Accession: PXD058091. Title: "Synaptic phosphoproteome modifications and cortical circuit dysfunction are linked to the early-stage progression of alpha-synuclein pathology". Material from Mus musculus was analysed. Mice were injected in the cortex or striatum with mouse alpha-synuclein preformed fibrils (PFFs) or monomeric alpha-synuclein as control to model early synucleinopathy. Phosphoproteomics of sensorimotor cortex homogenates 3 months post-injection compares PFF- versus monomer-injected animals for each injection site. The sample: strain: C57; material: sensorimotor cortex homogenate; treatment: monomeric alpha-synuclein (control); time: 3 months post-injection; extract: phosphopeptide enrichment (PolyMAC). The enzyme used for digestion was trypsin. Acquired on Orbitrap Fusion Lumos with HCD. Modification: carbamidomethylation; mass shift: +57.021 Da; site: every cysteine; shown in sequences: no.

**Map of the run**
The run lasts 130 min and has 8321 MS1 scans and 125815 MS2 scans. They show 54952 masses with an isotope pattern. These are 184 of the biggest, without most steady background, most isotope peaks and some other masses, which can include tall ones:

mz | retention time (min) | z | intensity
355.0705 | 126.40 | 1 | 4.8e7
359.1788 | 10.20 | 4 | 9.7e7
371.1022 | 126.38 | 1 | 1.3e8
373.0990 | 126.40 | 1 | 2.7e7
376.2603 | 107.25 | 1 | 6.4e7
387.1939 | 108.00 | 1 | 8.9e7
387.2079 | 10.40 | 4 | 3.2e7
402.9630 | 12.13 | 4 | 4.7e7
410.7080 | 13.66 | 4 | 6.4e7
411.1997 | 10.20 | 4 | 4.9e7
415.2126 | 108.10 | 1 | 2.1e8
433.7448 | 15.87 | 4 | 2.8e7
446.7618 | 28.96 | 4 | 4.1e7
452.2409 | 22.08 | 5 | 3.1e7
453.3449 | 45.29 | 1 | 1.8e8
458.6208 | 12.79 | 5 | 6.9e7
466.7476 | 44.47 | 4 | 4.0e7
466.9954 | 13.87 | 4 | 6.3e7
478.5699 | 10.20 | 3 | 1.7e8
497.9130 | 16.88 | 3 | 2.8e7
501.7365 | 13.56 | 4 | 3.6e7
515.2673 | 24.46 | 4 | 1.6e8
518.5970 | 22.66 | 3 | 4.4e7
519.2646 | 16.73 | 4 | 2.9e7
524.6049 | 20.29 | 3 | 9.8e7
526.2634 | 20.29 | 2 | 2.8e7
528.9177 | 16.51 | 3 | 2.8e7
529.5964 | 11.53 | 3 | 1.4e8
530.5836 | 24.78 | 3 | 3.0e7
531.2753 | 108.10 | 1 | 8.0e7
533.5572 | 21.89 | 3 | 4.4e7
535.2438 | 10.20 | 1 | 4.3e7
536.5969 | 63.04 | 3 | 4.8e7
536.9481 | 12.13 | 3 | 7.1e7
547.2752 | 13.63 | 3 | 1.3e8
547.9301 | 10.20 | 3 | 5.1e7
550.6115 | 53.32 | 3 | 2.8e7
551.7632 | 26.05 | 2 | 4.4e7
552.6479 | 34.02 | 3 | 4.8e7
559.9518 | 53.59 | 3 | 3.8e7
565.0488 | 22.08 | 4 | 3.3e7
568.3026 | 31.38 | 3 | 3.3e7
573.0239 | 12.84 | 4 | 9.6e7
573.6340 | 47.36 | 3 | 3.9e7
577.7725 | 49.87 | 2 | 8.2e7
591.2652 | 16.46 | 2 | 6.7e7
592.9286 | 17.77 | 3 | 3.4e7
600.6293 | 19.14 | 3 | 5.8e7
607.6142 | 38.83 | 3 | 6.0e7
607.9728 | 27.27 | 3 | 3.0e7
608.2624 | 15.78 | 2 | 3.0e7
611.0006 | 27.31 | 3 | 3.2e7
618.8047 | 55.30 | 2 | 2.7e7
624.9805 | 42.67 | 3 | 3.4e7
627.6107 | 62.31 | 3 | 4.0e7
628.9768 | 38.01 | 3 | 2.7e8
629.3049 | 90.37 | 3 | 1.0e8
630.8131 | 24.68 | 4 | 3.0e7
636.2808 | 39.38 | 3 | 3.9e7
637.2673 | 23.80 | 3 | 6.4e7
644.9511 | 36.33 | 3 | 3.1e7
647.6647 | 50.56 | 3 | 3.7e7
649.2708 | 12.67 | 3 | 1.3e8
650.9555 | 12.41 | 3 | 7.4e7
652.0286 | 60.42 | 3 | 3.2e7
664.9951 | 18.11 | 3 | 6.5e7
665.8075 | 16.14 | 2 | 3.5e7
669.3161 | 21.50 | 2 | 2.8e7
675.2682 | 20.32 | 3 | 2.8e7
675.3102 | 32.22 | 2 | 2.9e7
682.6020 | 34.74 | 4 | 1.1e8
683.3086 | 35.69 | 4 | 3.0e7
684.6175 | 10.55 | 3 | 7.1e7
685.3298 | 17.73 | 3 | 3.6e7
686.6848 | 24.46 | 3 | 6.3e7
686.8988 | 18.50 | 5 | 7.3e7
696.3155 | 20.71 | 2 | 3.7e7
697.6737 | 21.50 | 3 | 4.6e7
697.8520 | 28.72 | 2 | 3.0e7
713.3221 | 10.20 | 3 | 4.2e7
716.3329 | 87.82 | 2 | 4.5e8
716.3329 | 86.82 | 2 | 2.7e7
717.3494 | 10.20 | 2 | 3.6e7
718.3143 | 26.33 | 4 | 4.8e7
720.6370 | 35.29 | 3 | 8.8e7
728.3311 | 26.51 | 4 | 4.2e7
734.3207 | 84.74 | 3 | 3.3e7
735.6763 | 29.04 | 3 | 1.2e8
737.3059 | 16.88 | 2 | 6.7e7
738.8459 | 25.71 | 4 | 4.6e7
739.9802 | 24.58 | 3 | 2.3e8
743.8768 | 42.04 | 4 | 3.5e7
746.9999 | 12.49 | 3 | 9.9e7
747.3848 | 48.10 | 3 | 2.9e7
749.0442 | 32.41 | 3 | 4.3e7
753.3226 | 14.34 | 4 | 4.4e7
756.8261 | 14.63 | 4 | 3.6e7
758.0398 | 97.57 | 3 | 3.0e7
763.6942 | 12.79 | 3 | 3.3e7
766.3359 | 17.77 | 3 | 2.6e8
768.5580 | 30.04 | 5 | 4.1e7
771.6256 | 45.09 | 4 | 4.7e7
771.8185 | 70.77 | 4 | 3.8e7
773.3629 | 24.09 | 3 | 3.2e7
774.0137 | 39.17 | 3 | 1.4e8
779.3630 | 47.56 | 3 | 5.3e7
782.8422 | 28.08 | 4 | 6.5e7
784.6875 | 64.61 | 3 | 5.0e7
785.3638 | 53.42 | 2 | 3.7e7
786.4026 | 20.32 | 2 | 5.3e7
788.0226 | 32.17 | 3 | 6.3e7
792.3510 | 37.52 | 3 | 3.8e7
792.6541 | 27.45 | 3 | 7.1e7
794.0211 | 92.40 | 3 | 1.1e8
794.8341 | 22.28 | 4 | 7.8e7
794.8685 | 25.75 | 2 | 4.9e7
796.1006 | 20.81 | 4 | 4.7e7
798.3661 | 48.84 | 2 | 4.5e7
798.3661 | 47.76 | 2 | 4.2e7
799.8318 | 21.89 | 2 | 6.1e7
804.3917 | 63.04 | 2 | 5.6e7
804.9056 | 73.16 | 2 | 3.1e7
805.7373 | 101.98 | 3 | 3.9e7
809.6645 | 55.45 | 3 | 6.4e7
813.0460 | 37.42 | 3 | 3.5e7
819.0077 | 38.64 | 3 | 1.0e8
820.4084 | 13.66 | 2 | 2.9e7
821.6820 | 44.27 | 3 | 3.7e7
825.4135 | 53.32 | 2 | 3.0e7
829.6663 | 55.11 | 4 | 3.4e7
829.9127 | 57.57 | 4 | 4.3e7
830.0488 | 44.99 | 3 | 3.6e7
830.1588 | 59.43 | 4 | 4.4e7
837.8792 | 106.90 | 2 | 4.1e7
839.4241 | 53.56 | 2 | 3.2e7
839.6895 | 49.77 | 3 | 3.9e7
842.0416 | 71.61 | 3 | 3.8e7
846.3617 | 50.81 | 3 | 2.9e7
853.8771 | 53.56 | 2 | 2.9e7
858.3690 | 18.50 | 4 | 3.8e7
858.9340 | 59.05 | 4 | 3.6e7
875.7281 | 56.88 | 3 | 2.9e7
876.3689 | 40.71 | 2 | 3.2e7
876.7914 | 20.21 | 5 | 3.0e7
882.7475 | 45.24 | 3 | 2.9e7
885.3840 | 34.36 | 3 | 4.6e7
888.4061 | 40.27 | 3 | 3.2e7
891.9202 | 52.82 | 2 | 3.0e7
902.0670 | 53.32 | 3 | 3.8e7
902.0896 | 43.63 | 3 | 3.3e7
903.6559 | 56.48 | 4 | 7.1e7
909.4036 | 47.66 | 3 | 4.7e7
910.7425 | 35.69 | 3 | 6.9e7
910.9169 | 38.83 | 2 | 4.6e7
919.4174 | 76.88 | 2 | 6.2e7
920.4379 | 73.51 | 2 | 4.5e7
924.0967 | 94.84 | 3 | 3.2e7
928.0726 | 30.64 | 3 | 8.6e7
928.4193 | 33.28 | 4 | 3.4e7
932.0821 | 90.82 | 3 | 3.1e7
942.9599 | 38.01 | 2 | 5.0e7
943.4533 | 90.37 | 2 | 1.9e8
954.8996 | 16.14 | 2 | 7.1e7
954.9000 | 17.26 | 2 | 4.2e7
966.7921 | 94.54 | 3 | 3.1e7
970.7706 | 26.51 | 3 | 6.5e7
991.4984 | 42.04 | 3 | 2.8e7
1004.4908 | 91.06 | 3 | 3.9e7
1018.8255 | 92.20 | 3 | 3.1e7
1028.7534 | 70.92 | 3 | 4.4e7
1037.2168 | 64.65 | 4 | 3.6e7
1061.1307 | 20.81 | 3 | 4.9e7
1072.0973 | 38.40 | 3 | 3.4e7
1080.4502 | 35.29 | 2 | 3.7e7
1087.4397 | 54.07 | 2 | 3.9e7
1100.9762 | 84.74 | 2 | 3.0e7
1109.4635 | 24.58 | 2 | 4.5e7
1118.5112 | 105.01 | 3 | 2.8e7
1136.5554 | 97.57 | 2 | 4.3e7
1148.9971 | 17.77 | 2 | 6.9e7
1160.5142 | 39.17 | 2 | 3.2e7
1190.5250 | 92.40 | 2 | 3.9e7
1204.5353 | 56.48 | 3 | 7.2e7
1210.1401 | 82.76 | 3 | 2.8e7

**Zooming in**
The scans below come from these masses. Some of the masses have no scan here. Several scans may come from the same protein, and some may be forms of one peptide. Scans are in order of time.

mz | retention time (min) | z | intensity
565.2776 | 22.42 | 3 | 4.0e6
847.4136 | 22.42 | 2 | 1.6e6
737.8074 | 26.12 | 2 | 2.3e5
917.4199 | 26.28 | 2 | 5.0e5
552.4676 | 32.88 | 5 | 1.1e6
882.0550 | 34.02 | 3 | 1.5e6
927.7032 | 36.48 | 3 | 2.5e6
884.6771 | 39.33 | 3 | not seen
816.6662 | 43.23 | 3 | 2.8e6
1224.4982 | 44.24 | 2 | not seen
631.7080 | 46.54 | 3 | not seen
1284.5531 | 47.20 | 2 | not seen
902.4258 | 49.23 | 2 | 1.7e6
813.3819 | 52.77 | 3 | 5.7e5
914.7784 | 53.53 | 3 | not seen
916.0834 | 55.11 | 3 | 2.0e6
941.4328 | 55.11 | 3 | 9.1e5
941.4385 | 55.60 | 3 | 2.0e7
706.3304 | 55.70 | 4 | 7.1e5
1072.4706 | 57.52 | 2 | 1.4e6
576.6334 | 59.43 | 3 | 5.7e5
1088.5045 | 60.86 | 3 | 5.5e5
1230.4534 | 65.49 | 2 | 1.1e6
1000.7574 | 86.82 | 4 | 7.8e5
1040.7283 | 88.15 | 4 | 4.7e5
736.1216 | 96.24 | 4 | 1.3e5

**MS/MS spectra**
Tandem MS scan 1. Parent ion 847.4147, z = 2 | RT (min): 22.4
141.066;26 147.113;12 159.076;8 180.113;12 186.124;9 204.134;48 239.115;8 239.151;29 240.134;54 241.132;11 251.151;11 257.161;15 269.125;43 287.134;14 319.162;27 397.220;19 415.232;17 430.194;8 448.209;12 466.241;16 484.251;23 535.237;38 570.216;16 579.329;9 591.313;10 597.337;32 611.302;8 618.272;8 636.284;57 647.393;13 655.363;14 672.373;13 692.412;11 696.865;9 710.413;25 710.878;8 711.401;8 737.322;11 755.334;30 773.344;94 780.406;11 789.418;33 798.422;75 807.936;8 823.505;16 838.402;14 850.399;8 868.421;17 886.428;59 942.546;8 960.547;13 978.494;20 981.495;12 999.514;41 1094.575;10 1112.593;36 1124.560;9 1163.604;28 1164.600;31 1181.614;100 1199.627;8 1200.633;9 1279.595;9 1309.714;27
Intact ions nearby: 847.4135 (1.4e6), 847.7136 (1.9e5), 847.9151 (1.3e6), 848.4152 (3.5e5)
Assignments: y1 +K (147.113), y2 +G (204.134), y3 +D (319.162), y4 +E (448.209), y5 +S (535.237), y6 +T (636.284), y7 +H (773.344), y8 +I (886.428), y9 +I (999.514), y10 +I (1112.593), y11 +S[+79.9663] (1279.595), b2 +GT (159.076), b3 +Q (287.134), b4 +K (415.232), y2-H2O (186.124), y4-H2O (430.194), y6-H2O (618.272), y7-H2O (755.334), y8-H2O (868.421), y9-H2O (981.495), y10-H2O (1094.575), y11-H3PO4 (1181.614), y11-H3PO4²⁺ (591.313), y12-H3PO4 (1309.714), y12-H3PO4²⁺ (655.363), b2-H2O (141.066), b3-H2O (269.125), b4-H2O (397.220), b5-H3PO4 (484.251), b6-H3PO4 (597.337), b7-H3PO4 (710.413), b8-H3PO4 (823.505), b13-H3PO4²⁺ (696.865), parent-H3PO4²⁺ (798.422), parent-H2O²⁺ (838.402), int(HT) (239.115), int(IH) (251.151), int(QK) (257.161)
Sequence: GTQKS[+79.9663]IIIHTSEDGK, 0.99
Protein: Cannabinoid receptor 1 (Cnr1, P47746)

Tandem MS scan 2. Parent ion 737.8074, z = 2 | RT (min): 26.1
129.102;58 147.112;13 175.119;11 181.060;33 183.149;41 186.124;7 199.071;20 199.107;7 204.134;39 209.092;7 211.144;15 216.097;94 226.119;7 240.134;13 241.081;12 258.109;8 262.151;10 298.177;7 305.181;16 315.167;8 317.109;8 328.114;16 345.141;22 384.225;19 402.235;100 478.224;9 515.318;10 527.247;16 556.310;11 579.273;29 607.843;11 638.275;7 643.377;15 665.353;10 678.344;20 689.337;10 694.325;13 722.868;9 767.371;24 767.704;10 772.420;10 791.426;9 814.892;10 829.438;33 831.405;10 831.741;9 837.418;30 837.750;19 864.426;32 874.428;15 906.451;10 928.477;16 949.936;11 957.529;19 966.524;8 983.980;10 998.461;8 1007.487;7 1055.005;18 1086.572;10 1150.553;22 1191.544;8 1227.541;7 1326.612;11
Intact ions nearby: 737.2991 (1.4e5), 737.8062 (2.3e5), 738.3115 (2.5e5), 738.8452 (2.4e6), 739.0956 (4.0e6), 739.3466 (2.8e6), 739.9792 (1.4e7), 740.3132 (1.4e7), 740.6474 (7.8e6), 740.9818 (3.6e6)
Assignments: y1 +R (175.119), y2 +S (262.151), y4 +SE (478.224), y5 +T (579.273), y6 +V (678.344), y7 +L (791.426), y8 +D (906.451), y11-H3PO4 (1191.544)
Sequence: ANS[+79.9663]DTDLVTSESR, 0.75; ANSDT[+79.9663]DLVTSESR, 0.10
Protein: E3 ubiquitin-protein ligase HECW2 (Hecw2, Q6I6G8)

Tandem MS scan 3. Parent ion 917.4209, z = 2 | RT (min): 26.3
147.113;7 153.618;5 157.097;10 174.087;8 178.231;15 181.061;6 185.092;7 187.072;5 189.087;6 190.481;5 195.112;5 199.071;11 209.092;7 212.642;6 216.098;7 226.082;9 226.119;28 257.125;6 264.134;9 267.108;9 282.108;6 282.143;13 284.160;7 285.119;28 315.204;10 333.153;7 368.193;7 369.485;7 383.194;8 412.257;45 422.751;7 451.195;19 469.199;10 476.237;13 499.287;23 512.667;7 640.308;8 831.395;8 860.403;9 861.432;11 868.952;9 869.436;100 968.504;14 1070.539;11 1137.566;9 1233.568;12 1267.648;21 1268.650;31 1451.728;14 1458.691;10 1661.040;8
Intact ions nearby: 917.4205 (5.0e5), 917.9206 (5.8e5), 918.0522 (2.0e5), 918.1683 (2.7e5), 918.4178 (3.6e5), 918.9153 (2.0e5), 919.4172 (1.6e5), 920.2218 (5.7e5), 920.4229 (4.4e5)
Assignments: y1 +K (147.113), y3 +PA (315.204), y4 +P (412.257), y5 +S (499.287), y9 (869.436), y10 +V (968.504), y13 +PTT (1267.648), y15 +PS (1451.728), y10-NH3²⁺ (476.237), b3-H3PO4 (285.119), b5-H3PO4 (469.199), int(PS-CO) (157.097), int(PS) (185.092), int(PP) (195.112), int(SQ) (216.098), int(QP) (226.119), int(PSP-H2O) (264.134), int(PSP) (282.143), int(PSPT) (383.194), y13 M+1 (1268.650)
Sequence: S[+79.9663]SQPSPTTVPASDSPPAK, 0.45; SS[+79.9663]QPSPTTVPASDSPPAK, 0.35; SSQPS[+79.9663]PTTVPASDSPPAK, 0.05
Protein: MAP7 domain-containing protein 1 (Map7d1, A2AJI0)

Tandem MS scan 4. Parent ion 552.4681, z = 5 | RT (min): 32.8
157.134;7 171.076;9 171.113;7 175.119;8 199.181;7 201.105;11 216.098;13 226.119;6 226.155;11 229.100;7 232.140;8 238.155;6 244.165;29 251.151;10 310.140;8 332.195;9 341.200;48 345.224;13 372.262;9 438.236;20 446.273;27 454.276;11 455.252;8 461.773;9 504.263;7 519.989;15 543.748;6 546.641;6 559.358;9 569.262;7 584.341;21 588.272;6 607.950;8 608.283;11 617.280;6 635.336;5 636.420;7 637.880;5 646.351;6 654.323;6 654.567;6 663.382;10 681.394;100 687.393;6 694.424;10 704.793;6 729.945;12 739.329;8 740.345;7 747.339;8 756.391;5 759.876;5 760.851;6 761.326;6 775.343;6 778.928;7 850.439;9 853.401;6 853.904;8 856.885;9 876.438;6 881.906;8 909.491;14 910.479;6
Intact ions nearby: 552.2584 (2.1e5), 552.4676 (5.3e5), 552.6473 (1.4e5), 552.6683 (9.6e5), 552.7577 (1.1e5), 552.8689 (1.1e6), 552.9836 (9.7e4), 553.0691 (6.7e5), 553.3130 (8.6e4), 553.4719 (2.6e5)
Assignments: y2 +PK (244.165), y3 +K (372.262), y5 +PD (584.341), y6 +P (681.394), y6²⁺ (341.200), y8 +PM (909.491), y8²⁺ (455.252), y13²⁺ (756.391), y15²⁺ +ST (850.439), b3 +SGA (216.098), b16²⁺ (856.885), b17³⁺ +H (617.280), y2-H2O (226.155), y6-H2O (663.382), y6-H2O²⁺ (332.195), y11-H2O²⁺ (635.336), b17-H3PO4²⁺ (876.438), int(PM-CO) (201.105), int(PM) (229.100), int(LH) (251.151), int(PPD) (310.140), int(PPDK) (438.236)
Sequence: SGAILHSS[+79.9663]PESTSHQLHPMPPDKPK, 0.70; SGAILHS[+79.9663]SPESTSHQLHPMPPDKPK, 0.15
Protein: Leucine zipper putative tumor suppressor 1 (Lzts1, P60853)

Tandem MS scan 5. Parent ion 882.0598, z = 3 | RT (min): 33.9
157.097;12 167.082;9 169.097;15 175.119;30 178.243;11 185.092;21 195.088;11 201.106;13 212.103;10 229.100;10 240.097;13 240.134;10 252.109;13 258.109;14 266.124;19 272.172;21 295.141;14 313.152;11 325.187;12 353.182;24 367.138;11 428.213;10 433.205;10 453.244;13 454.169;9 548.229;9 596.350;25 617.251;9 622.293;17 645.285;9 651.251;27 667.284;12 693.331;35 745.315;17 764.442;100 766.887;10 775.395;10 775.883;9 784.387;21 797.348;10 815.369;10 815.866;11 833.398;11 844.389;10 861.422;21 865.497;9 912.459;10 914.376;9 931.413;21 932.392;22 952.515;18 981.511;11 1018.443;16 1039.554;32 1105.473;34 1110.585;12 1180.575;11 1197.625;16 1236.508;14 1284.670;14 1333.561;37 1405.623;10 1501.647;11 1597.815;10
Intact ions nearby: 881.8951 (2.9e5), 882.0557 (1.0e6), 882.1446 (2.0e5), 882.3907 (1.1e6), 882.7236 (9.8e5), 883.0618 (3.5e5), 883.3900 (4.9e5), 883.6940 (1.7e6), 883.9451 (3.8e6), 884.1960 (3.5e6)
Assignments: y1 +R (175.119), y2 +P (272.172), y5 +PNL (596.350), y7 +PA (764.442), y8 +T (865.497), y9 +S (952.515), y10 +S (1039.554), y11 +A (1110.585), y12 +S (1197.625), y13 +S (1284.670), b2 +NH (252.109), b3 +D (367.138), b4 +S (454.169), b6-H3PO4 (651.251), int(PSQ-H2O) (295.141), int(PSQ) (313.152), int(PNL) (325.187), int(QPTT) (428.213)
Sequence: NHDSS[+79.9663]QPTTPSQSSASSTPAPNLPR, 0.40; NHDSSQPTT[+79.9663]PSQSSASSTPAPNLPR, 0.35; NHDSSQPTTPS[+79.9663]QSSASSTPAPNLPR, 0.10; NHDSSQPT[+79.9663]TPSQSSASSTPAPNLPR, 0.05
Protein: Multivesicular body subunit 12B (Mvb12b, Q6KAU4)

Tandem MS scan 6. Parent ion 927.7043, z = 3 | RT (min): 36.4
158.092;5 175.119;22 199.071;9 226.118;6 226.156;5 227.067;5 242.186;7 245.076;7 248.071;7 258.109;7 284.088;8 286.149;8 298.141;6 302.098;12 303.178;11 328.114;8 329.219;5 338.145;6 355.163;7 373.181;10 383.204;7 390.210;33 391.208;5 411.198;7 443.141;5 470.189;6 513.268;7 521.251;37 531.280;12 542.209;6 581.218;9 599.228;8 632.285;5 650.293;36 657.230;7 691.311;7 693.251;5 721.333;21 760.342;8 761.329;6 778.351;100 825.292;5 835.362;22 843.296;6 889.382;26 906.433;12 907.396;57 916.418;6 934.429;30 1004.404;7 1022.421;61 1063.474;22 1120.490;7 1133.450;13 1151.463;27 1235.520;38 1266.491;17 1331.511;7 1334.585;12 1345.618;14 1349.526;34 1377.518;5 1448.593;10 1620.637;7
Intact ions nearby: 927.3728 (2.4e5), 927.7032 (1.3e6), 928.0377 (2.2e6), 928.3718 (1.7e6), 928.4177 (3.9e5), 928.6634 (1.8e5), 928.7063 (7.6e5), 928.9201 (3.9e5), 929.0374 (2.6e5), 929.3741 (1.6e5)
Assignments: y1 +R (175.119), y2 +Q (303.178), y3 +S (390.210), y4 +M (521.251), y5 +E (650.293), y6 +A (721.333), y7 +G (778.351), y8 +E (907.396), y9 +D (1022.421), y10 +E (1151.463), y11 +D (1266.491), b2 +KL (242.186), b3 +S (329.219), y1-NH3 (158.092), y2-NH3 (286.149), y3-NH3 (373.181), y5-H2O (632.285), y7-NH3 (761.329), y8-H2O (889.382), y9-H2O (1004.404), y10-H2O (1133.450), y12-H3PO4 (1349.526), y13-H3PO4 (1448.593), y15-H3PO4 (1620.637), b5-NH3 (513.268), b9-NH3 (916.418), int(DE-H2O) (227.067), int(DE) (245.076), int(CS) (248.071), int(EGA) (258.109), int(EGD-H2O) (284.088), int(EGD) (302.098)
Sequence: KLSSNCSGVEGDVT[+79.9663]DEDEGAEMSQR via the M+1 peak, 0.60; KLSS[+79.9663]N[+0.9840]CSGVEGDVTDEDEGAEMSQR, 0.35
Protein: Inactive phospholipase C-like protein 2 (Plcl2, Q8K394)

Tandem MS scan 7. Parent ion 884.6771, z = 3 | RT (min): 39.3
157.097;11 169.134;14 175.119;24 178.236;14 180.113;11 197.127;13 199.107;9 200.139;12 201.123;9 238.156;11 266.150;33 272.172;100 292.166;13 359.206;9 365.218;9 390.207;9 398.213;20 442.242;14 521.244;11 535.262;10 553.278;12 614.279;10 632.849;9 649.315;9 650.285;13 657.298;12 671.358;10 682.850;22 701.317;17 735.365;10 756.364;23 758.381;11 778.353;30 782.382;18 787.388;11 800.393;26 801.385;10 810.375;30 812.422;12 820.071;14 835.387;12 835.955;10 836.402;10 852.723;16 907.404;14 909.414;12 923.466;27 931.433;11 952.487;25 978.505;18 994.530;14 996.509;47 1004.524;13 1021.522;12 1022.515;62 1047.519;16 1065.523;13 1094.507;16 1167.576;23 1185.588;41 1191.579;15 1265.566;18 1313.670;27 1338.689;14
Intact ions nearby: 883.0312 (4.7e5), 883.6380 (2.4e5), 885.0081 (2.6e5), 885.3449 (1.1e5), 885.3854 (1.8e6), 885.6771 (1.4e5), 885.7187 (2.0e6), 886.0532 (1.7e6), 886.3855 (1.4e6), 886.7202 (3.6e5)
Assignments: y1 +R (175.119), y3 +SQ (390.207), y4 +M (521.244), y5 +E (650.285), y7 +GA (778.353), y8 +E (907.404), b2 +LS (201.123)
Sequence: LSSNCSGVEGDVT[+79.9663]DEDEGAEMSQR, 0.50; LSS[+79.9663]NCSGVEGDVTDEDEGAEMSQR, 0.20; LSSNCS[+79.9663]GVEGDVTDEDEGAEMSQR, 0.15
Protein: Inactive phospholipase C-like protein 2 (Plcl2, Q8K394)

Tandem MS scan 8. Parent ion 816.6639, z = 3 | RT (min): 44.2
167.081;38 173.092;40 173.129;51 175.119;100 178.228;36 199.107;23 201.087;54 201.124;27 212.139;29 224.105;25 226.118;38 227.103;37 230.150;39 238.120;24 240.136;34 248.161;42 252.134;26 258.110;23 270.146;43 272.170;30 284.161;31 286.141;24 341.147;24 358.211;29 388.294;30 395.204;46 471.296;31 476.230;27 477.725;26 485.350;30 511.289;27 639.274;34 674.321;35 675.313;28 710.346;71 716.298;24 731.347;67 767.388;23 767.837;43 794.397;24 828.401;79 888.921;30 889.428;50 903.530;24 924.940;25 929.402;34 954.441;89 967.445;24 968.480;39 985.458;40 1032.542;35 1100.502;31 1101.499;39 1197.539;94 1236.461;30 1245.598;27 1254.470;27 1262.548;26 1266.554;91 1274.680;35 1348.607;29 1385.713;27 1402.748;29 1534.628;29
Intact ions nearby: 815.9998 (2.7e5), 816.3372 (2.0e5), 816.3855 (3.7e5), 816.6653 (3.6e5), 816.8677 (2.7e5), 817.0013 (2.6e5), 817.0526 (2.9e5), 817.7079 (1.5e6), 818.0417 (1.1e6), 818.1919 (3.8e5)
Assignments: y1 +R (175.119), y3 +WD (476.230), y5 +PT (674.321), y6 +G (731.347), y7 +P (828.401), b2 +AE (201.087), y9-H3PO4 (954.441), y9-H3PO4²⁺ (477.725), a2 (173.092), int(PGP) (252.134), int(GVE) (286.141)
Sequence: AEAENNSGVESSGYGS[+79.9663]PGPTWDR via the M+1 peak, 0.90
Protein: Isoform 2 of ATP-dependent RNA helicase A (Dhx9, O70133-2) (or a close relative)

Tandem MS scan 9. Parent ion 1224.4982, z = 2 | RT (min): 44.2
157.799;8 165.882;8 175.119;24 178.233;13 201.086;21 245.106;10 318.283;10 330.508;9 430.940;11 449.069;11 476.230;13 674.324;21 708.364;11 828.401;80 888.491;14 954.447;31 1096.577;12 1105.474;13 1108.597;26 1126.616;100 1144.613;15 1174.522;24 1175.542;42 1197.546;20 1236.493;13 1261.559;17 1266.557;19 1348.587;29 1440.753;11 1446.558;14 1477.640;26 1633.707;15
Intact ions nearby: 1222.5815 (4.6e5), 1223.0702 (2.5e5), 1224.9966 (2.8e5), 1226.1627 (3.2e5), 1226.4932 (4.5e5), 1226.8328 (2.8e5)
Assignments: y1 +R (175.119), y3 +WD (476.230), y5 +PT (674.324), y7 +PG (828.401), y13 (1446.558), b2 +AE (201.086), y9-H3PO4 (954.447), y11-H3PO4 (1174.522), y12-H3PO4 (1261.559), y13-H3PO4 (1348.587), y14-H3PO4 (1477.640), y16-H3PO4 (1633.707)
Sequence: AEAENNSGVESSGYGS[+79.9663]PGPTWDR via the M+1 peak, 0.99
Protein: Isoform 2 of ATP-dependent RNA helicase A (Dhx9, O70133-2) (or a close relative)

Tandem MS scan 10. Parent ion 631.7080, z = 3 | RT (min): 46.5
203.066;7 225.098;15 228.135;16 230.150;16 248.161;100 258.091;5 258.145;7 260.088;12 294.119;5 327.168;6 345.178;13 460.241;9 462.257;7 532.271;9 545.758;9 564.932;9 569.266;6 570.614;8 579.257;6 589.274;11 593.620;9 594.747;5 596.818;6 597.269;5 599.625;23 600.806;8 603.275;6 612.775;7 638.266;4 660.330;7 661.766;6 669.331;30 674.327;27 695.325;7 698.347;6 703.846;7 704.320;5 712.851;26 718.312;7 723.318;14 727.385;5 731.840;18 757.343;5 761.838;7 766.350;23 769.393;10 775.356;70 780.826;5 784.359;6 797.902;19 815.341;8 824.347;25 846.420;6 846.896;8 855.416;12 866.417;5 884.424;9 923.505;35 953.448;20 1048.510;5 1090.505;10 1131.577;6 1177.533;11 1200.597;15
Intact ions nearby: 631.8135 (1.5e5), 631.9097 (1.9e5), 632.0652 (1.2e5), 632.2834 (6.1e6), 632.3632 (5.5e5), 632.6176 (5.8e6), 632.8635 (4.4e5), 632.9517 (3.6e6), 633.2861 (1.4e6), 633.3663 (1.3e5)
Assignments: none
Sequence: unassigned

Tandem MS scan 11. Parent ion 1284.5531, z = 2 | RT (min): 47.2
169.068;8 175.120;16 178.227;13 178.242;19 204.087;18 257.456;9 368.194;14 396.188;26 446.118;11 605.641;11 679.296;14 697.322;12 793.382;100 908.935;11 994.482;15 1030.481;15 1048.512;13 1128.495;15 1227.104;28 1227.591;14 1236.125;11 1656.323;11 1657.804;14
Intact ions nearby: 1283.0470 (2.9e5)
Assignments: none
Sequence: no confident match

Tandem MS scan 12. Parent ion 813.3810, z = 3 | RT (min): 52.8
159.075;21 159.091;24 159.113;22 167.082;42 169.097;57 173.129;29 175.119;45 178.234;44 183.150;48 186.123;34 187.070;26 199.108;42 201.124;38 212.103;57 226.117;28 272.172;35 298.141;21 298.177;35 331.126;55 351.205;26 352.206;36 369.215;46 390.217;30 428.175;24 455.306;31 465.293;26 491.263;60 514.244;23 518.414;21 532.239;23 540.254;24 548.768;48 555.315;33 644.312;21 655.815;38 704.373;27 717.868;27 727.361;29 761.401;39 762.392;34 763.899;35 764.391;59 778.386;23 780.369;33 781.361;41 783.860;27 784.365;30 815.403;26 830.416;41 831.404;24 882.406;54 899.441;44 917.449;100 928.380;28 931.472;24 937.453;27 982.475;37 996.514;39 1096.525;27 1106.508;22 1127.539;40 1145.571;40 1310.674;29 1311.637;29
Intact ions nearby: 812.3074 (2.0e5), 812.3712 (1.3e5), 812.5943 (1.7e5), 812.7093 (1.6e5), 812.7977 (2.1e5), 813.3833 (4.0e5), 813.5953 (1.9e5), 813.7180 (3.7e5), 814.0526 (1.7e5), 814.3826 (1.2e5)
Assignments: y3 +GWK (390.217), y4 +T (491.263), y7 +GGV (704.373), y8 +G (761.401), y9 +S[+79.9663] (928.380), b2 +TP (199.108), b3 +V (298.177), b5 +KE (555.315), b9 (982.475), b10 +N (1096.525), b10²⁺ (548.768), b12²⁺ +VD (655.815), y9-H3PO4 (830.416), y10-H3PO4 (917.449), y12-H3PO4 (1145.571), b10-NH3²⁺ (540.254), int(NSE) (331.126), int(EPNS) (428.175), Imm-W (159.091)
Sequence: TPVKEPNSENVDISS[+79.9663]GGGVTGWK, 0.95
Protein: Ras-related protein Rab-10 (Rab10, P61027)

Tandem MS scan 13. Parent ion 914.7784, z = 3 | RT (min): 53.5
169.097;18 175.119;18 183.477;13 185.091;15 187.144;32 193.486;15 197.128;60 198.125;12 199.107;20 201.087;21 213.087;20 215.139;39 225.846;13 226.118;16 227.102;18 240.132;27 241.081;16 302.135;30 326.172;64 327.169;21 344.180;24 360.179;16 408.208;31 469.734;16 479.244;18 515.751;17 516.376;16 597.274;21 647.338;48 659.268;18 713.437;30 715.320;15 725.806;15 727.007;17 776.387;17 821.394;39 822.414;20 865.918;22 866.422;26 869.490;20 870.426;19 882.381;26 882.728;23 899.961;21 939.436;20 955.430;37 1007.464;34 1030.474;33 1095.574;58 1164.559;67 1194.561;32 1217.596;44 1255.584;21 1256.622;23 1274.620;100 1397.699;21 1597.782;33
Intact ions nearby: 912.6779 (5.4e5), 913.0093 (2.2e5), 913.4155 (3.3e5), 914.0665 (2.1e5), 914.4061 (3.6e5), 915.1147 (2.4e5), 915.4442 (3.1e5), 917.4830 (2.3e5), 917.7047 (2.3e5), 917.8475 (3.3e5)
Assignments: y4 (408.208), y5 +A (479.244), y7 +PA (647.338), y9 +SS (821.394), y11 +AD (1007.464), y13 +PI (1217.596), y14 +G (1274.620), y17 +SHV (1597.782), y24²⁺ (1164.559), b2 +LT (215.139), b3 +E (344.180), y14-H2O (1256.622), y26-H2O²⁺ (1255.584), b2-H2O (197.128), b3-H2O (326.172), a2 (187.144), int(AP) (169.097), int(PS) (185.091), int(EA) (201.087), int(PAA) (240.132), int(TEA) (302.135)
Sequence: LTEAPSCSVSISHVGPIADSSPAASSSK, 0.90
Protein: PHD finger protein 24 (Phf24, Q80TL4)

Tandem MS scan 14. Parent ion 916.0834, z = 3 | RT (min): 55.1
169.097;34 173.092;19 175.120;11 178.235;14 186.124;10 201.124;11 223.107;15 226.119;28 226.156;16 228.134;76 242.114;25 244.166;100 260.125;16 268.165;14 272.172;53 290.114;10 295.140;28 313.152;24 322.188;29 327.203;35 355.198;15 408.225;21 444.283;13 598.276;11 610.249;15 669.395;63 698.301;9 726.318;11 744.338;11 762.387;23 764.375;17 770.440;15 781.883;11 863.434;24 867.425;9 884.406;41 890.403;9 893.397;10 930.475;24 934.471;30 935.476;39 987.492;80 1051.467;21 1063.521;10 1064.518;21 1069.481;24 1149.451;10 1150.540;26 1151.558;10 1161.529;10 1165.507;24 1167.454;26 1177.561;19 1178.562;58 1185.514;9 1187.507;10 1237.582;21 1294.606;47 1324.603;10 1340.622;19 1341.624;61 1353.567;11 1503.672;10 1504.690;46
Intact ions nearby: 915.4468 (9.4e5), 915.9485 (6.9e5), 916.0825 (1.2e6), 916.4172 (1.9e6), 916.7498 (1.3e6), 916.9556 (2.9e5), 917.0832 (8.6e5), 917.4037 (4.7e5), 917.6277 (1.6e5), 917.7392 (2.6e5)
Assignments: y2 +PK (244.166), y4 +SL (444.283), y6 +PQ (669.395), y7 +T (770.440), y8 +C (930.475), y9 +G (987.492), y10 +Y (1150.540), y11 +S (1237.582), y12 +G (1294.606), y23²⁺ (1187.507), b2 +TA (173.092), b3 +S (260.125), b14 (1353.567), y2-H2O (226.156), b3-H2O (242.114), b4-H2O (355.198), b12-H2O (1167.454), int(PAV) (268.165), int(PQS-H2O) (295.140), int(PQS) (313.152)
Sequence: TASISSS[+79.9663]PSEGTPAVGSYGCTPQSLPK, 0.55; TASISS[+79.9663]SPSEGTPAVGSYGCTPQSLPK, 0.15; TASISSSPSEGT[+79.9663]PAVGSYGCTPQSLPK, 0.15; TASISSSPS[+79.9663]EGTPAVGSYGCTPQSLPK, 0.10
Protein: La-related protein 1 (Larp1, Q6ZQ58)
Likely interfering peptide: INVYYNEATGGNYVPR (2+, m/z 915.45): y1 (175.120), b2 (228.134), y2 (272.172), b3 (327.203), y7 (762.387), y8 (863.434), y9 (934.471), y10 (1063.521), y11 (1177.561), y12 (1340.622)

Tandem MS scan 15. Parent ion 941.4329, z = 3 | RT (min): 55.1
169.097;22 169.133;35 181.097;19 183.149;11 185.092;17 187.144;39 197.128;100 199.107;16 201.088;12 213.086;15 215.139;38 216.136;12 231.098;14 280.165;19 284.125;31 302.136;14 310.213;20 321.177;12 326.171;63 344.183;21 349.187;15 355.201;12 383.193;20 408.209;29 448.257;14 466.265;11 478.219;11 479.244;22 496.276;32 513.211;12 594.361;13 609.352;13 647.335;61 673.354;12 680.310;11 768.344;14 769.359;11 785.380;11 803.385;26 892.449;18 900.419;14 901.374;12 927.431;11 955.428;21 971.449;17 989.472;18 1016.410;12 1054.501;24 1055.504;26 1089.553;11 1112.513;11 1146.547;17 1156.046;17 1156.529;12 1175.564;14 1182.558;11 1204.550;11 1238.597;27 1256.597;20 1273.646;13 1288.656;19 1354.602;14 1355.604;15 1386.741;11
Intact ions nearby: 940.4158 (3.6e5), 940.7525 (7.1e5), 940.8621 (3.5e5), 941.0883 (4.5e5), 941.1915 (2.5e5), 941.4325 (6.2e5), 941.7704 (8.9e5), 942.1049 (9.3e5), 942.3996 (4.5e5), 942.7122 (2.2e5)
Against scan 13, the neutral mass is about 79.96 Da heavier. The peaks in common include that scan's b2, b3, y4, y5 and y7. Shifted by that mass, divided by the ion's charge: scan 13's y9 to 901.374, y14 to 1354.602, y24²⁺ to 1204.550.
Assignments: y3 +SSK (321.177), y4 +S (408.209), y5 +A (479.244), y7 +PA (647.335), y9 +SS[+79.9663] (901.374), y10 +D (1016.410), y14 (1354.602), y22²⁺ (1112.513), y24²⁺ +PS (1204.550), b2 +LT (215.139), b3 +E (344.183), y2-H2O (216.136), y9-H3PO4 (803.385), y11-H3PO4 (989.472), y14-H3PO4 (1256.597), b2-H2O (197.128), b3-H2O (326.171), b9-H2O (927.431), a2 (187.144), int(AP) (169.097), int(PS) (185.092), int(EA) (201.088), int(TE-H2O) (213.086), int(TE) (231.098), int(TEA-H2O) (284.125), int(TEA) (302.136), y14 M+1 (1355.604)
Sequence: LTEAPSCSVSISHVGPIADSS[+79.9663]PAASSSK, 0.65; LTEAPSCSVSISHVGPIADS[+79.9663]SPAASSSK, 0.20
Protein: PHD finger protein 24 (Phf24, Q80TL4)

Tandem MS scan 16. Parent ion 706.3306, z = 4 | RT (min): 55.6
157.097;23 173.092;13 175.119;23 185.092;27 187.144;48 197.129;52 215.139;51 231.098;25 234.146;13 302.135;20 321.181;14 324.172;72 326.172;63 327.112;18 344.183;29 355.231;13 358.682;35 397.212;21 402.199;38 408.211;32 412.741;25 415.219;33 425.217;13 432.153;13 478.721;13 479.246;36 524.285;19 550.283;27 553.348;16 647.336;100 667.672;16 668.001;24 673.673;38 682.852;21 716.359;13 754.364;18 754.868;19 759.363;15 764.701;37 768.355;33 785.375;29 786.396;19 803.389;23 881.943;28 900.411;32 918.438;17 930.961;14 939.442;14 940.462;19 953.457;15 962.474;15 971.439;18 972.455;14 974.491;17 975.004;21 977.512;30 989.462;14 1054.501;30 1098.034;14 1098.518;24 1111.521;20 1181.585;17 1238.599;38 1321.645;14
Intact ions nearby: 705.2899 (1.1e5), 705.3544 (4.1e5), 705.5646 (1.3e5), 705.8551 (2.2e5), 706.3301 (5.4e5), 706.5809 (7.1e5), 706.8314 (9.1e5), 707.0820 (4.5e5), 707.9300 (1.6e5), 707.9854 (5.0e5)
Relative to scan 13, the neutral mass is about 79.98 Da heavier. Recurring here: that scan's b2, b3, y4, y5 and y7.
Assignments: y2 +SK (234.146), y3 +S (321.181), y4 +S (408.211), y5 +A (479.246), y6 +A (550.283), y7 +P (647.336), y7²⁺ (324.172), y19²⁺ (939.442), b2 +LT (215.139), b3 +E (344.183), b4 +A (415.219), y8-H3PO4 (716.359), y8-H3PO4²⁺ (358.682), y9-H3PO4 (803.389), y9-H3PO4²⁺ (402.199), y11-H3PO4 (989.462), b2-H2O (197.129), b3-H2O (326.172), b4-H2O (397.212), b15-H2O²⁺ (754.364), a2 (187.144), int(VG) (157.097), int(PS) (185.092), int(TE) (231.098), int(TEA) (302.135), int(SISH) (425.217), int(PSCS) (432.153), b15-H2O²⁺ M+1 (754.868)
Sequence: LTEAPSCSVSISHVGPIADSS[+79.9663]PAASSSK, 0.90
Protein: PHD finger protein 24 (Phf24, Q80TL4)

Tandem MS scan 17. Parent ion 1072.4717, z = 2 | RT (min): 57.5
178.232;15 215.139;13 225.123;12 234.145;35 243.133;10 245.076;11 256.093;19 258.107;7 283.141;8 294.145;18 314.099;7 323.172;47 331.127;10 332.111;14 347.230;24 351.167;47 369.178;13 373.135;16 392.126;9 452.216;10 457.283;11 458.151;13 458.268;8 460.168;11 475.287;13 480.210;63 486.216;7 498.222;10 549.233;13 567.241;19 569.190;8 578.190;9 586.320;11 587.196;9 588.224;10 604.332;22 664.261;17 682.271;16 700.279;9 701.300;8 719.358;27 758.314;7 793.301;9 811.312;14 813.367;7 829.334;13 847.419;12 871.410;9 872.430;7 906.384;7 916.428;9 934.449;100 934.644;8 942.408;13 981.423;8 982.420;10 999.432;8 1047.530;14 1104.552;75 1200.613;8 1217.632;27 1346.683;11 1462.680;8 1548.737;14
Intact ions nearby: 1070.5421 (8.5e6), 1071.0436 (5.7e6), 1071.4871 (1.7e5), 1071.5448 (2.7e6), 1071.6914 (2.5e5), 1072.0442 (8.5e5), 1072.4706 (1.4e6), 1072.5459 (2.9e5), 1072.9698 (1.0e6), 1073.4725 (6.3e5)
Assignments: y2 +SK (234.145), y3 +L (347.230), y4 +Q (475.287), y5 +E (604.332), y6 +D (719.358), y7 +Q (847.419), y8 +S (934.449), y9 +I (1047.530), y10 +G (1104.552), y11 +L (1217.632), y12 +E (1346.683), y14 +SD (1548.737), b2 +EL (243.133), y4-H2O (457.283), y5-H2O (586.320), y8-H2O (916.428), y11-NH3 (1200.613), b2-H2O (225.123), b3-H2O (392.126), b4-H3PO4 (369.178), b5-H3PO4 (498.222), b5-H2O (578.190), b7-H3PO4 (700.279), b9-H3PO4 (942.408), b10-H3PO4 (999.432), a2 (215.139), int(DE) (245.076), int(EQ) (258.107), int(ESD-H2O) (314.099), int(SQD) (331.127), int(ESD) (332.111), int(QDE) (373.135), int(SQDE) (460.168), int(DEQL) (486.216)
Sequence: ELS[+79.9663]GESDELGISQDEQLSK, 0.98
Protein: SH3 domain-containing kinase-binding protein 1 (Sh3kbp1, Q8R550)

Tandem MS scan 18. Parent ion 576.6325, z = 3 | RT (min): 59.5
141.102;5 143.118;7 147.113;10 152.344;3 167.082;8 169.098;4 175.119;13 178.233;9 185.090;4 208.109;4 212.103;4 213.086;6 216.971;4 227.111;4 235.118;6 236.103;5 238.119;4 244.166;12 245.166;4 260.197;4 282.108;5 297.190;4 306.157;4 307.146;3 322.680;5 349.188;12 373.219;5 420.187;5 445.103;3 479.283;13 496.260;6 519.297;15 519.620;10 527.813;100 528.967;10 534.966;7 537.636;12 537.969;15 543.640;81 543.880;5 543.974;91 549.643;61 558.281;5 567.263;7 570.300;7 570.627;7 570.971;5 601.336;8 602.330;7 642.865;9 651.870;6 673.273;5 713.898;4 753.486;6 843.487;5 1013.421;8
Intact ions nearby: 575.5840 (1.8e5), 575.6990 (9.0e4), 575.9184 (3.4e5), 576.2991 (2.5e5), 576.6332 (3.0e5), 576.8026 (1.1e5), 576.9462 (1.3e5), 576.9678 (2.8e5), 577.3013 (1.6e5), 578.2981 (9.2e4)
Assignments: y1 +R (175.119), y3 +PT (373.219), y8²⁺ (479.283), y9²⁺ +P (527.813), b5 (673.273), y7-NH3 (843.487), y9-NH3²⁺ (519.297), y11-H3PO4²⁺ (642.865), b4-NH3²⁺ (238.119), parent-H3PO4³⁺ (543.640), parent-H2O³⁺ (570.300), parent-NH3³⁺ (570.627), parent-H3PO4³⁺ M+1 (543.974)
Sequence: TSRFT[+79.9663]PPAFIRPTR via the M+1 peak, 0.45; TS[+79.9663]RFTPPAFIRPTR via the M+1 peak, 0.15; T[+79.9663]SRFTPPAFIRPTR via the M+1 peak, 0.15
Protein: PHD finger protein 24 (Phf24, Q80TL4), if the peptide is right

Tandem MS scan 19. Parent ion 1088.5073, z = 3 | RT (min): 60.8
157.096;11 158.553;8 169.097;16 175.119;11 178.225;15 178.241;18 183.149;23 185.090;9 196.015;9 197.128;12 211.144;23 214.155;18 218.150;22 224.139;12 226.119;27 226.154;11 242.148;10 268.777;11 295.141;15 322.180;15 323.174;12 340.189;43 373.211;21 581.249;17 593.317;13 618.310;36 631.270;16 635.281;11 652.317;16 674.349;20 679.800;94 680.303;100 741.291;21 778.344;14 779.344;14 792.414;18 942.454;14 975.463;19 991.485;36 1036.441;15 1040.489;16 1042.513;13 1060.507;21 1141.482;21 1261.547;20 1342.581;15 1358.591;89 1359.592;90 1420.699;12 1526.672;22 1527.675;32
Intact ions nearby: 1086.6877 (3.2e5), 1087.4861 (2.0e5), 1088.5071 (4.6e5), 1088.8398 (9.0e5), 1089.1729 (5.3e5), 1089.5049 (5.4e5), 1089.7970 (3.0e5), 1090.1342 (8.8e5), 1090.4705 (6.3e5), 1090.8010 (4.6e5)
Assignments: y2 +AK (218.150), y6 (618.310), y7 +C (778.344), y9 +EE (1036.441), y11 +PQ (1261.547), y11²⁺ (631.270), y12 +P (1358.591), y12²⁺ (679.800), y14 +PA (1526.672), b2 +QL (242.148), b2-H2O (224.139), b3-NH3 (322.180), a2 (214.155), int(PQP) (323.174), int(PLE) (340.189), int(PPQEEC) (741.291), y12²⁺ M+1 (680.303), y12 M+1 (1359.592), y14 M+1 (1527.675)
Sequence: QLPLEPGNPTGQIS[+79.9663]PQPAPPQEECPSSEAK, 0.75; QLPLEPGNPT[+79.9663]GQISPQPAPPQEECPSSEAK, 0.15
Protein: MAP7 domain-containing protein 1 (Map7d1, A2AJI0)

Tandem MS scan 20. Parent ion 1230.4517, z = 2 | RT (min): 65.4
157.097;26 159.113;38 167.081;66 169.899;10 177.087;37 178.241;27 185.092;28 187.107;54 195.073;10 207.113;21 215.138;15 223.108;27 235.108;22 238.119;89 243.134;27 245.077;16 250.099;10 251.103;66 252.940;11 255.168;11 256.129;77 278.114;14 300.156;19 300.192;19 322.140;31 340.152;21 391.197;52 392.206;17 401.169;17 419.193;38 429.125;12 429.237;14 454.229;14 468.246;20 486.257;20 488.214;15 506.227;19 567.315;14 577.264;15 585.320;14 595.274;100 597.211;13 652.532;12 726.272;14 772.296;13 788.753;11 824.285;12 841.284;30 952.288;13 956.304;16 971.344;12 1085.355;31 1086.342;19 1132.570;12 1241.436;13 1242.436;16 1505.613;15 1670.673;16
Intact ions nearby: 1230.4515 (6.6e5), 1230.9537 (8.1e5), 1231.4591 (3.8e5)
Assignments: y2 +SA (177.087), y3 +Y (340.152), y6 +PSA (595.274), b2 +SV (187.107), b3 +I (300.192), b4 +E (429.237), b5 +G (486.257), b6 +V (585.320), y3-H2O (322.140), y6-H2O (577.264), b5-H2O (468.246), b6-H2O (567.315), a2 (159.113), int(PSA-H2O) (238.119), int(PSA) (256.129), int(IEG) (300.156), int(EGVD) (401.169), int(PSAY) (419.193), int(PSAYS) (506.227)
Sequence: SVIEGVDEDS[+79.9663]DLS[+79.9663]DDEPSAYSA, 0.90
Protein: Lysosomal cobalamin transport escort protein LMBD1 (Lmbrd1, Q8K0B2)

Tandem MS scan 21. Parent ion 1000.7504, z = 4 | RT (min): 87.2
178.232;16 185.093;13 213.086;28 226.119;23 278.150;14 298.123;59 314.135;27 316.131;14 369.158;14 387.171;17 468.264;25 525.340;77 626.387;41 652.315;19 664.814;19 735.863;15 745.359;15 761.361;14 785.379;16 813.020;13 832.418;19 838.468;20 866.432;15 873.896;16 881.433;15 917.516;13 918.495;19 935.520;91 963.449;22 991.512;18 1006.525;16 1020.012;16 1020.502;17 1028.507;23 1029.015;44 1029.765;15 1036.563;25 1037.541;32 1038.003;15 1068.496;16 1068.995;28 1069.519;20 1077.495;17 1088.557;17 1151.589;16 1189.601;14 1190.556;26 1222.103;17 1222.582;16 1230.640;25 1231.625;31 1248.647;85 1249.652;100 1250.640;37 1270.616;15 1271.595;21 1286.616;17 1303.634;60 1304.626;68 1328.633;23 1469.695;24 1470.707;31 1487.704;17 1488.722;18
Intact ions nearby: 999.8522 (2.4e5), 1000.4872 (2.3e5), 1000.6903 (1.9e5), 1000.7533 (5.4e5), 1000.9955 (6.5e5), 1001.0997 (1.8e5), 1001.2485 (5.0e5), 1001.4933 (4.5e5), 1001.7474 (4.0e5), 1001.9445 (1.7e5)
Assignments: y5 (525.340), y6 +T (626.387), y8 +PD (838.468), y9 +P (935.520), y9²⁺ (468.264), y10 +T (1036.563), y11 +D (1151.589), y12 +P (1248.647), b12 (1303.634), b12²⁺ (652.315), b20²⁺ (1077.495), y9-H2O (917.516), y9-NH3 (918.495), y12-H2O (1230.640), y12-NH3 (1231.625), b14-H3PO4 (1469.695), b20-H3PO4²⁺ (1028.507), b20-H2O²⁺ (1068.496), b20-NH3²⁺ (1068.995), int(PS) (185.093), int(DP) (213.086), int(PQ) (226.119), int(PMS-H2O) (298.123), int(SPE) (314.135), int(PMS) (316.131), int(PMSA) (387.171), b20-H3PO4²⁺ M+1 (1029.015), y12 M+1 (1249.652), b12 M+1 (1304.626), b14-H3PO4 M+1 (1470.707)
Sequence: IPQEPRPSPEGDPS[+79.9663]PPPPPTPMSALVPDTPPDTPPALK, 0.40; IPQEPRPSPEGDPSPPPPPT[+79.9663]PMSALVPDTPPDTPPALK, 0.40; IPQEPRPSPEGDPSPPPPPTPMS[+79.9663]ALVPDTPPDTPPALK, 0.05
Protein: MAP7 domain-containing protein 1 (Map7d1, A2AJI0)

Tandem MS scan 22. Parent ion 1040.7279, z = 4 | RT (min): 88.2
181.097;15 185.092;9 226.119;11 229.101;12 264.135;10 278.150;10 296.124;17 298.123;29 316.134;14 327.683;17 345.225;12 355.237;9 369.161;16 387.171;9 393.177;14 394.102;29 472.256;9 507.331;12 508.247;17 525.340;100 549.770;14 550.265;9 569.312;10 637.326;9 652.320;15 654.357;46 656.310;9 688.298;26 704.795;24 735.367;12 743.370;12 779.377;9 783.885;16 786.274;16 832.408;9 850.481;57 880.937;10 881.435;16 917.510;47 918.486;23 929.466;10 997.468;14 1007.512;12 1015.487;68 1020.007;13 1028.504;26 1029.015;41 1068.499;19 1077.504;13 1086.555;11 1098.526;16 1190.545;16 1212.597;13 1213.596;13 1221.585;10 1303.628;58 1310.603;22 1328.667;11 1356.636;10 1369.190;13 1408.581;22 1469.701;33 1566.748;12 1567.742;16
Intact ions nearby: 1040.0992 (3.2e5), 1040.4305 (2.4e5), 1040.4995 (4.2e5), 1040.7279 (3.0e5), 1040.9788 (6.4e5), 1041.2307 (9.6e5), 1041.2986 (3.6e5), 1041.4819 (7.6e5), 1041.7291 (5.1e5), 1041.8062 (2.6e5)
Assignments: y5 (525.340), y9 (1015.487), y9²⁺ (508.247), y12 +PDT[+79.9663] (1408.581), y12²⁺ (704.795), b12 (1303.628), b12²⁺ (652.320), b20²⁺ (1077.504), y9-H3PO4 (917.510), y9-H2O (997.468), y10-H3PO4 (1098.526), y10-H3PO4²⁺ (549.770), y12-H3PO4 (1310.603), b14-H3PO4 (1469.701), b15-H3PO4 (1566.748), b15-H3PO4²⁺ (783.885), b16-H3PO4²⁺ (832.408), b17-H3PO4²⁺ (880.937), b18-H3PO4²⁺ (929.466), b20-H3PO4²⁺ (1028.504), b20-H2O²⁺ (1068.499), b24-H3PO4²⁺ (1221.585), int(PS) (185.092), int(PQ) (226.119), int(PM) (229.101), int(PMS-H2O) (298.123), int(PMS) (316.134), int(PMSA) (387.171), int(PDT[+79.9663]) (394.102), b17-H3PO4²⁺ M+1 (881.435), b15-H3PO4 M+1 (1567.742)
Sequence: IPQEPRPSPEGDPS[+79.9663]PPPPPTPMSALVPDT[+79.9663]PPDT[+79.9663]PPALK, 0.85
Protein: MAP7 domain-containing protein 1 (Map7d1, A2AJI0)

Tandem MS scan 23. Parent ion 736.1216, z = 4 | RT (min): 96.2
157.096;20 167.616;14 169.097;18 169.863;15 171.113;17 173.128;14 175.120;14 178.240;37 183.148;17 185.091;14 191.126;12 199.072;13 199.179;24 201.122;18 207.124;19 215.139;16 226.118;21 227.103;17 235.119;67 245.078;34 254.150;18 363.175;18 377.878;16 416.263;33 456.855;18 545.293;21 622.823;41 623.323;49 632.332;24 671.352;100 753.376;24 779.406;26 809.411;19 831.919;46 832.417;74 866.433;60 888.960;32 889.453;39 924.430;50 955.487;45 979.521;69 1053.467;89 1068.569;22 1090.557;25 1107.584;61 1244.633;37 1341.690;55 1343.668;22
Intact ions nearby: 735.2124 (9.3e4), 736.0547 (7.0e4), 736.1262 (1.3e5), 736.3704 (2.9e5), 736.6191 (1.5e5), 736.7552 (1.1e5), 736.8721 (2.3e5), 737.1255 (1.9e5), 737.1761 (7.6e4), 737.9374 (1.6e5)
Assignments: y1 +R (175.120), y4 +AGL (416.263), y6 +SE (632.332), y7 +F (779.406), y8 +S (866.433), y9 +L (979.521), y10 +Q (1107.584), y11 +H (1244.633), y11²⁺ (622.823), y12 +P (1341.690), y12²⁺ (671.352), y15²⁺ +SAY (831.919), b7 (809.411), b8 +D (924.430), b9 +E (1053.467), y10-NH3 (1090.557), b9-H3PO4 (955.487), b10-H3PO4 (1068.569), int(GL) (171.113), int(LS-CO) (173.128), int(LS) (201.122), int(PH-CO) (207.124), int(PH) (235.119), int(DE) (245.078), int(PHQ) (363.175), y11²⁺ M+1 (623.323), y15²⁺ M+1 (832.417)
Sequence: KAS[+79.9663]VIMVDELLSAYPHQLSFSEAGLR, 0.99
Protein: Sodium/potassium/calcium exchanger 3 (Slc24a3, Q99PD7)

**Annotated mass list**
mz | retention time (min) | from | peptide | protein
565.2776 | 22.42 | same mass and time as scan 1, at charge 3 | GTQKS[+79.9663]IIIHTSEDGK | Cnr1
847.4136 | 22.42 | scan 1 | GTQKS[+79.9663]IIIHTSEDGK | Cnr1
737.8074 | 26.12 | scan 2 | ANS[+79.9663]DTDLVTSESR (site uncertain) | Hecw2
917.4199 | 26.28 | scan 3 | S[+79.9663]SQPSPTTVPASDSPPAK (site uncertain) | Map7d1
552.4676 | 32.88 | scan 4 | SGAILHSS[+79.9663]PESTSHQLHPMPPDKPK (site uncertain) | Lzts1
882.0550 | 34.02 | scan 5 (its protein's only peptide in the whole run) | NHDSS[+79.9663]QPTTPSQSSASSTPAPNLPR (site uncertain) | Mvb12b (rests on one peptide)
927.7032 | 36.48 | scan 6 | KLSSNCSGVEGDVT[+79.9663]DEDEGAEMSQR via the M+1 peak (modification uncertain) | Plcl2
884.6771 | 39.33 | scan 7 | LSSNCSGVEGDVT[+79.9663]DEDEGAEMSQR (site uncertain) | Plcl2
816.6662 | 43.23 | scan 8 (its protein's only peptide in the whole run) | AEAENNSGVESSGYGS[+79.9663]PGPTWDR via the M+1 peak | Dhx9 (or a close relative) (rests on one peptide)
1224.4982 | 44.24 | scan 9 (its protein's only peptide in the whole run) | AEAENNSGVESSGYGS[+79.9663]PGPTWDR via the M+1 peak | Dhx9 (or a close relative) (rests on one peptide)
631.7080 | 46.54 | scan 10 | unknown | -
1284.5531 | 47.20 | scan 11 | unknown | -
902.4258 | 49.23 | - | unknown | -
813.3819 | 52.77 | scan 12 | TPVKEPNSENVDISS[+79.9663]GGGVTGWK | Rab10
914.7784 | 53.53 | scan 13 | LTEAPSCSVSISHVGPIADSSPAASSSK | Phf24
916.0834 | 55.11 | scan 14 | TASISSS[+79.9663]PSEGTPAVGSYGCTPQSLPK (site uncertain) | Larp1
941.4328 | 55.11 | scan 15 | LTEAPSCSVSISHVGPIADSS[+79.9663]PAASSSK (site uncertain) | Phf24
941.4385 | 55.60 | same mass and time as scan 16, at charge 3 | LTEAPSCSVSISHVGPIADSS[+79.9663]PAASSSK | Phf24
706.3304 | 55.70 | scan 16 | LTEAPSCSVSISHVGPIADSS[+79.9663]PAASSSK | Phf24
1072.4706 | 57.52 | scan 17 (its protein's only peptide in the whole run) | ELS[+79.9663]GESDELGISQDEQLSK | Sh3kbp1 (rests on one peptide)
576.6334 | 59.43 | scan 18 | TSRFT[+79.9663]PPAFIRPTR via the M+1 peak (only a guess) | Phf24, if the peptide is right
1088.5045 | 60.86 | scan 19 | QLPLEPGNPTGQIS[+79.9663]PQPAPPQEECPSSEAK (site uncertain) | Map7d1
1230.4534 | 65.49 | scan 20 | SVIEGVDEDS[+79.9663]DLS[+79.9663]DDEPSAYSA | Lmbrd1
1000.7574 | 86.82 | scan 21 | IPQEPRPSPEGDPS[+79.9663]PPPPPTPMSALVPDTPPDTPPALK (site uncertain) | Map7d1
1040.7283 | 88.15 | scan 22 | IPQEPRPSPEGDPS[+79.9663]PPPPPTPMSALVPDT[+79.9663]PPDT[+79.9663]PPALK | Map7d1
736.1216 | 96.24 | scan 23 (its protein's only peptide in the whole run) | KAS[+79.9663]VIMVDELLSAYPHQLSFSEAGLR | Slc24a3 (rests on one peptide)

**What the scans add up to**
- Scans 3, 19, 21 and 22: 3 peptides of MAP7 domain-containing protein 1 (Map7d1, A2AJI0). These scans cover residues 21-58, 65-94 and 114-131 of its 846 residues.
- Scans 6 and 7: 2 peptides of Inactive phospholipase C-like protein 2 (Plcl2, Q8K394). These scans cover residues 572-596 of its 1128 residues.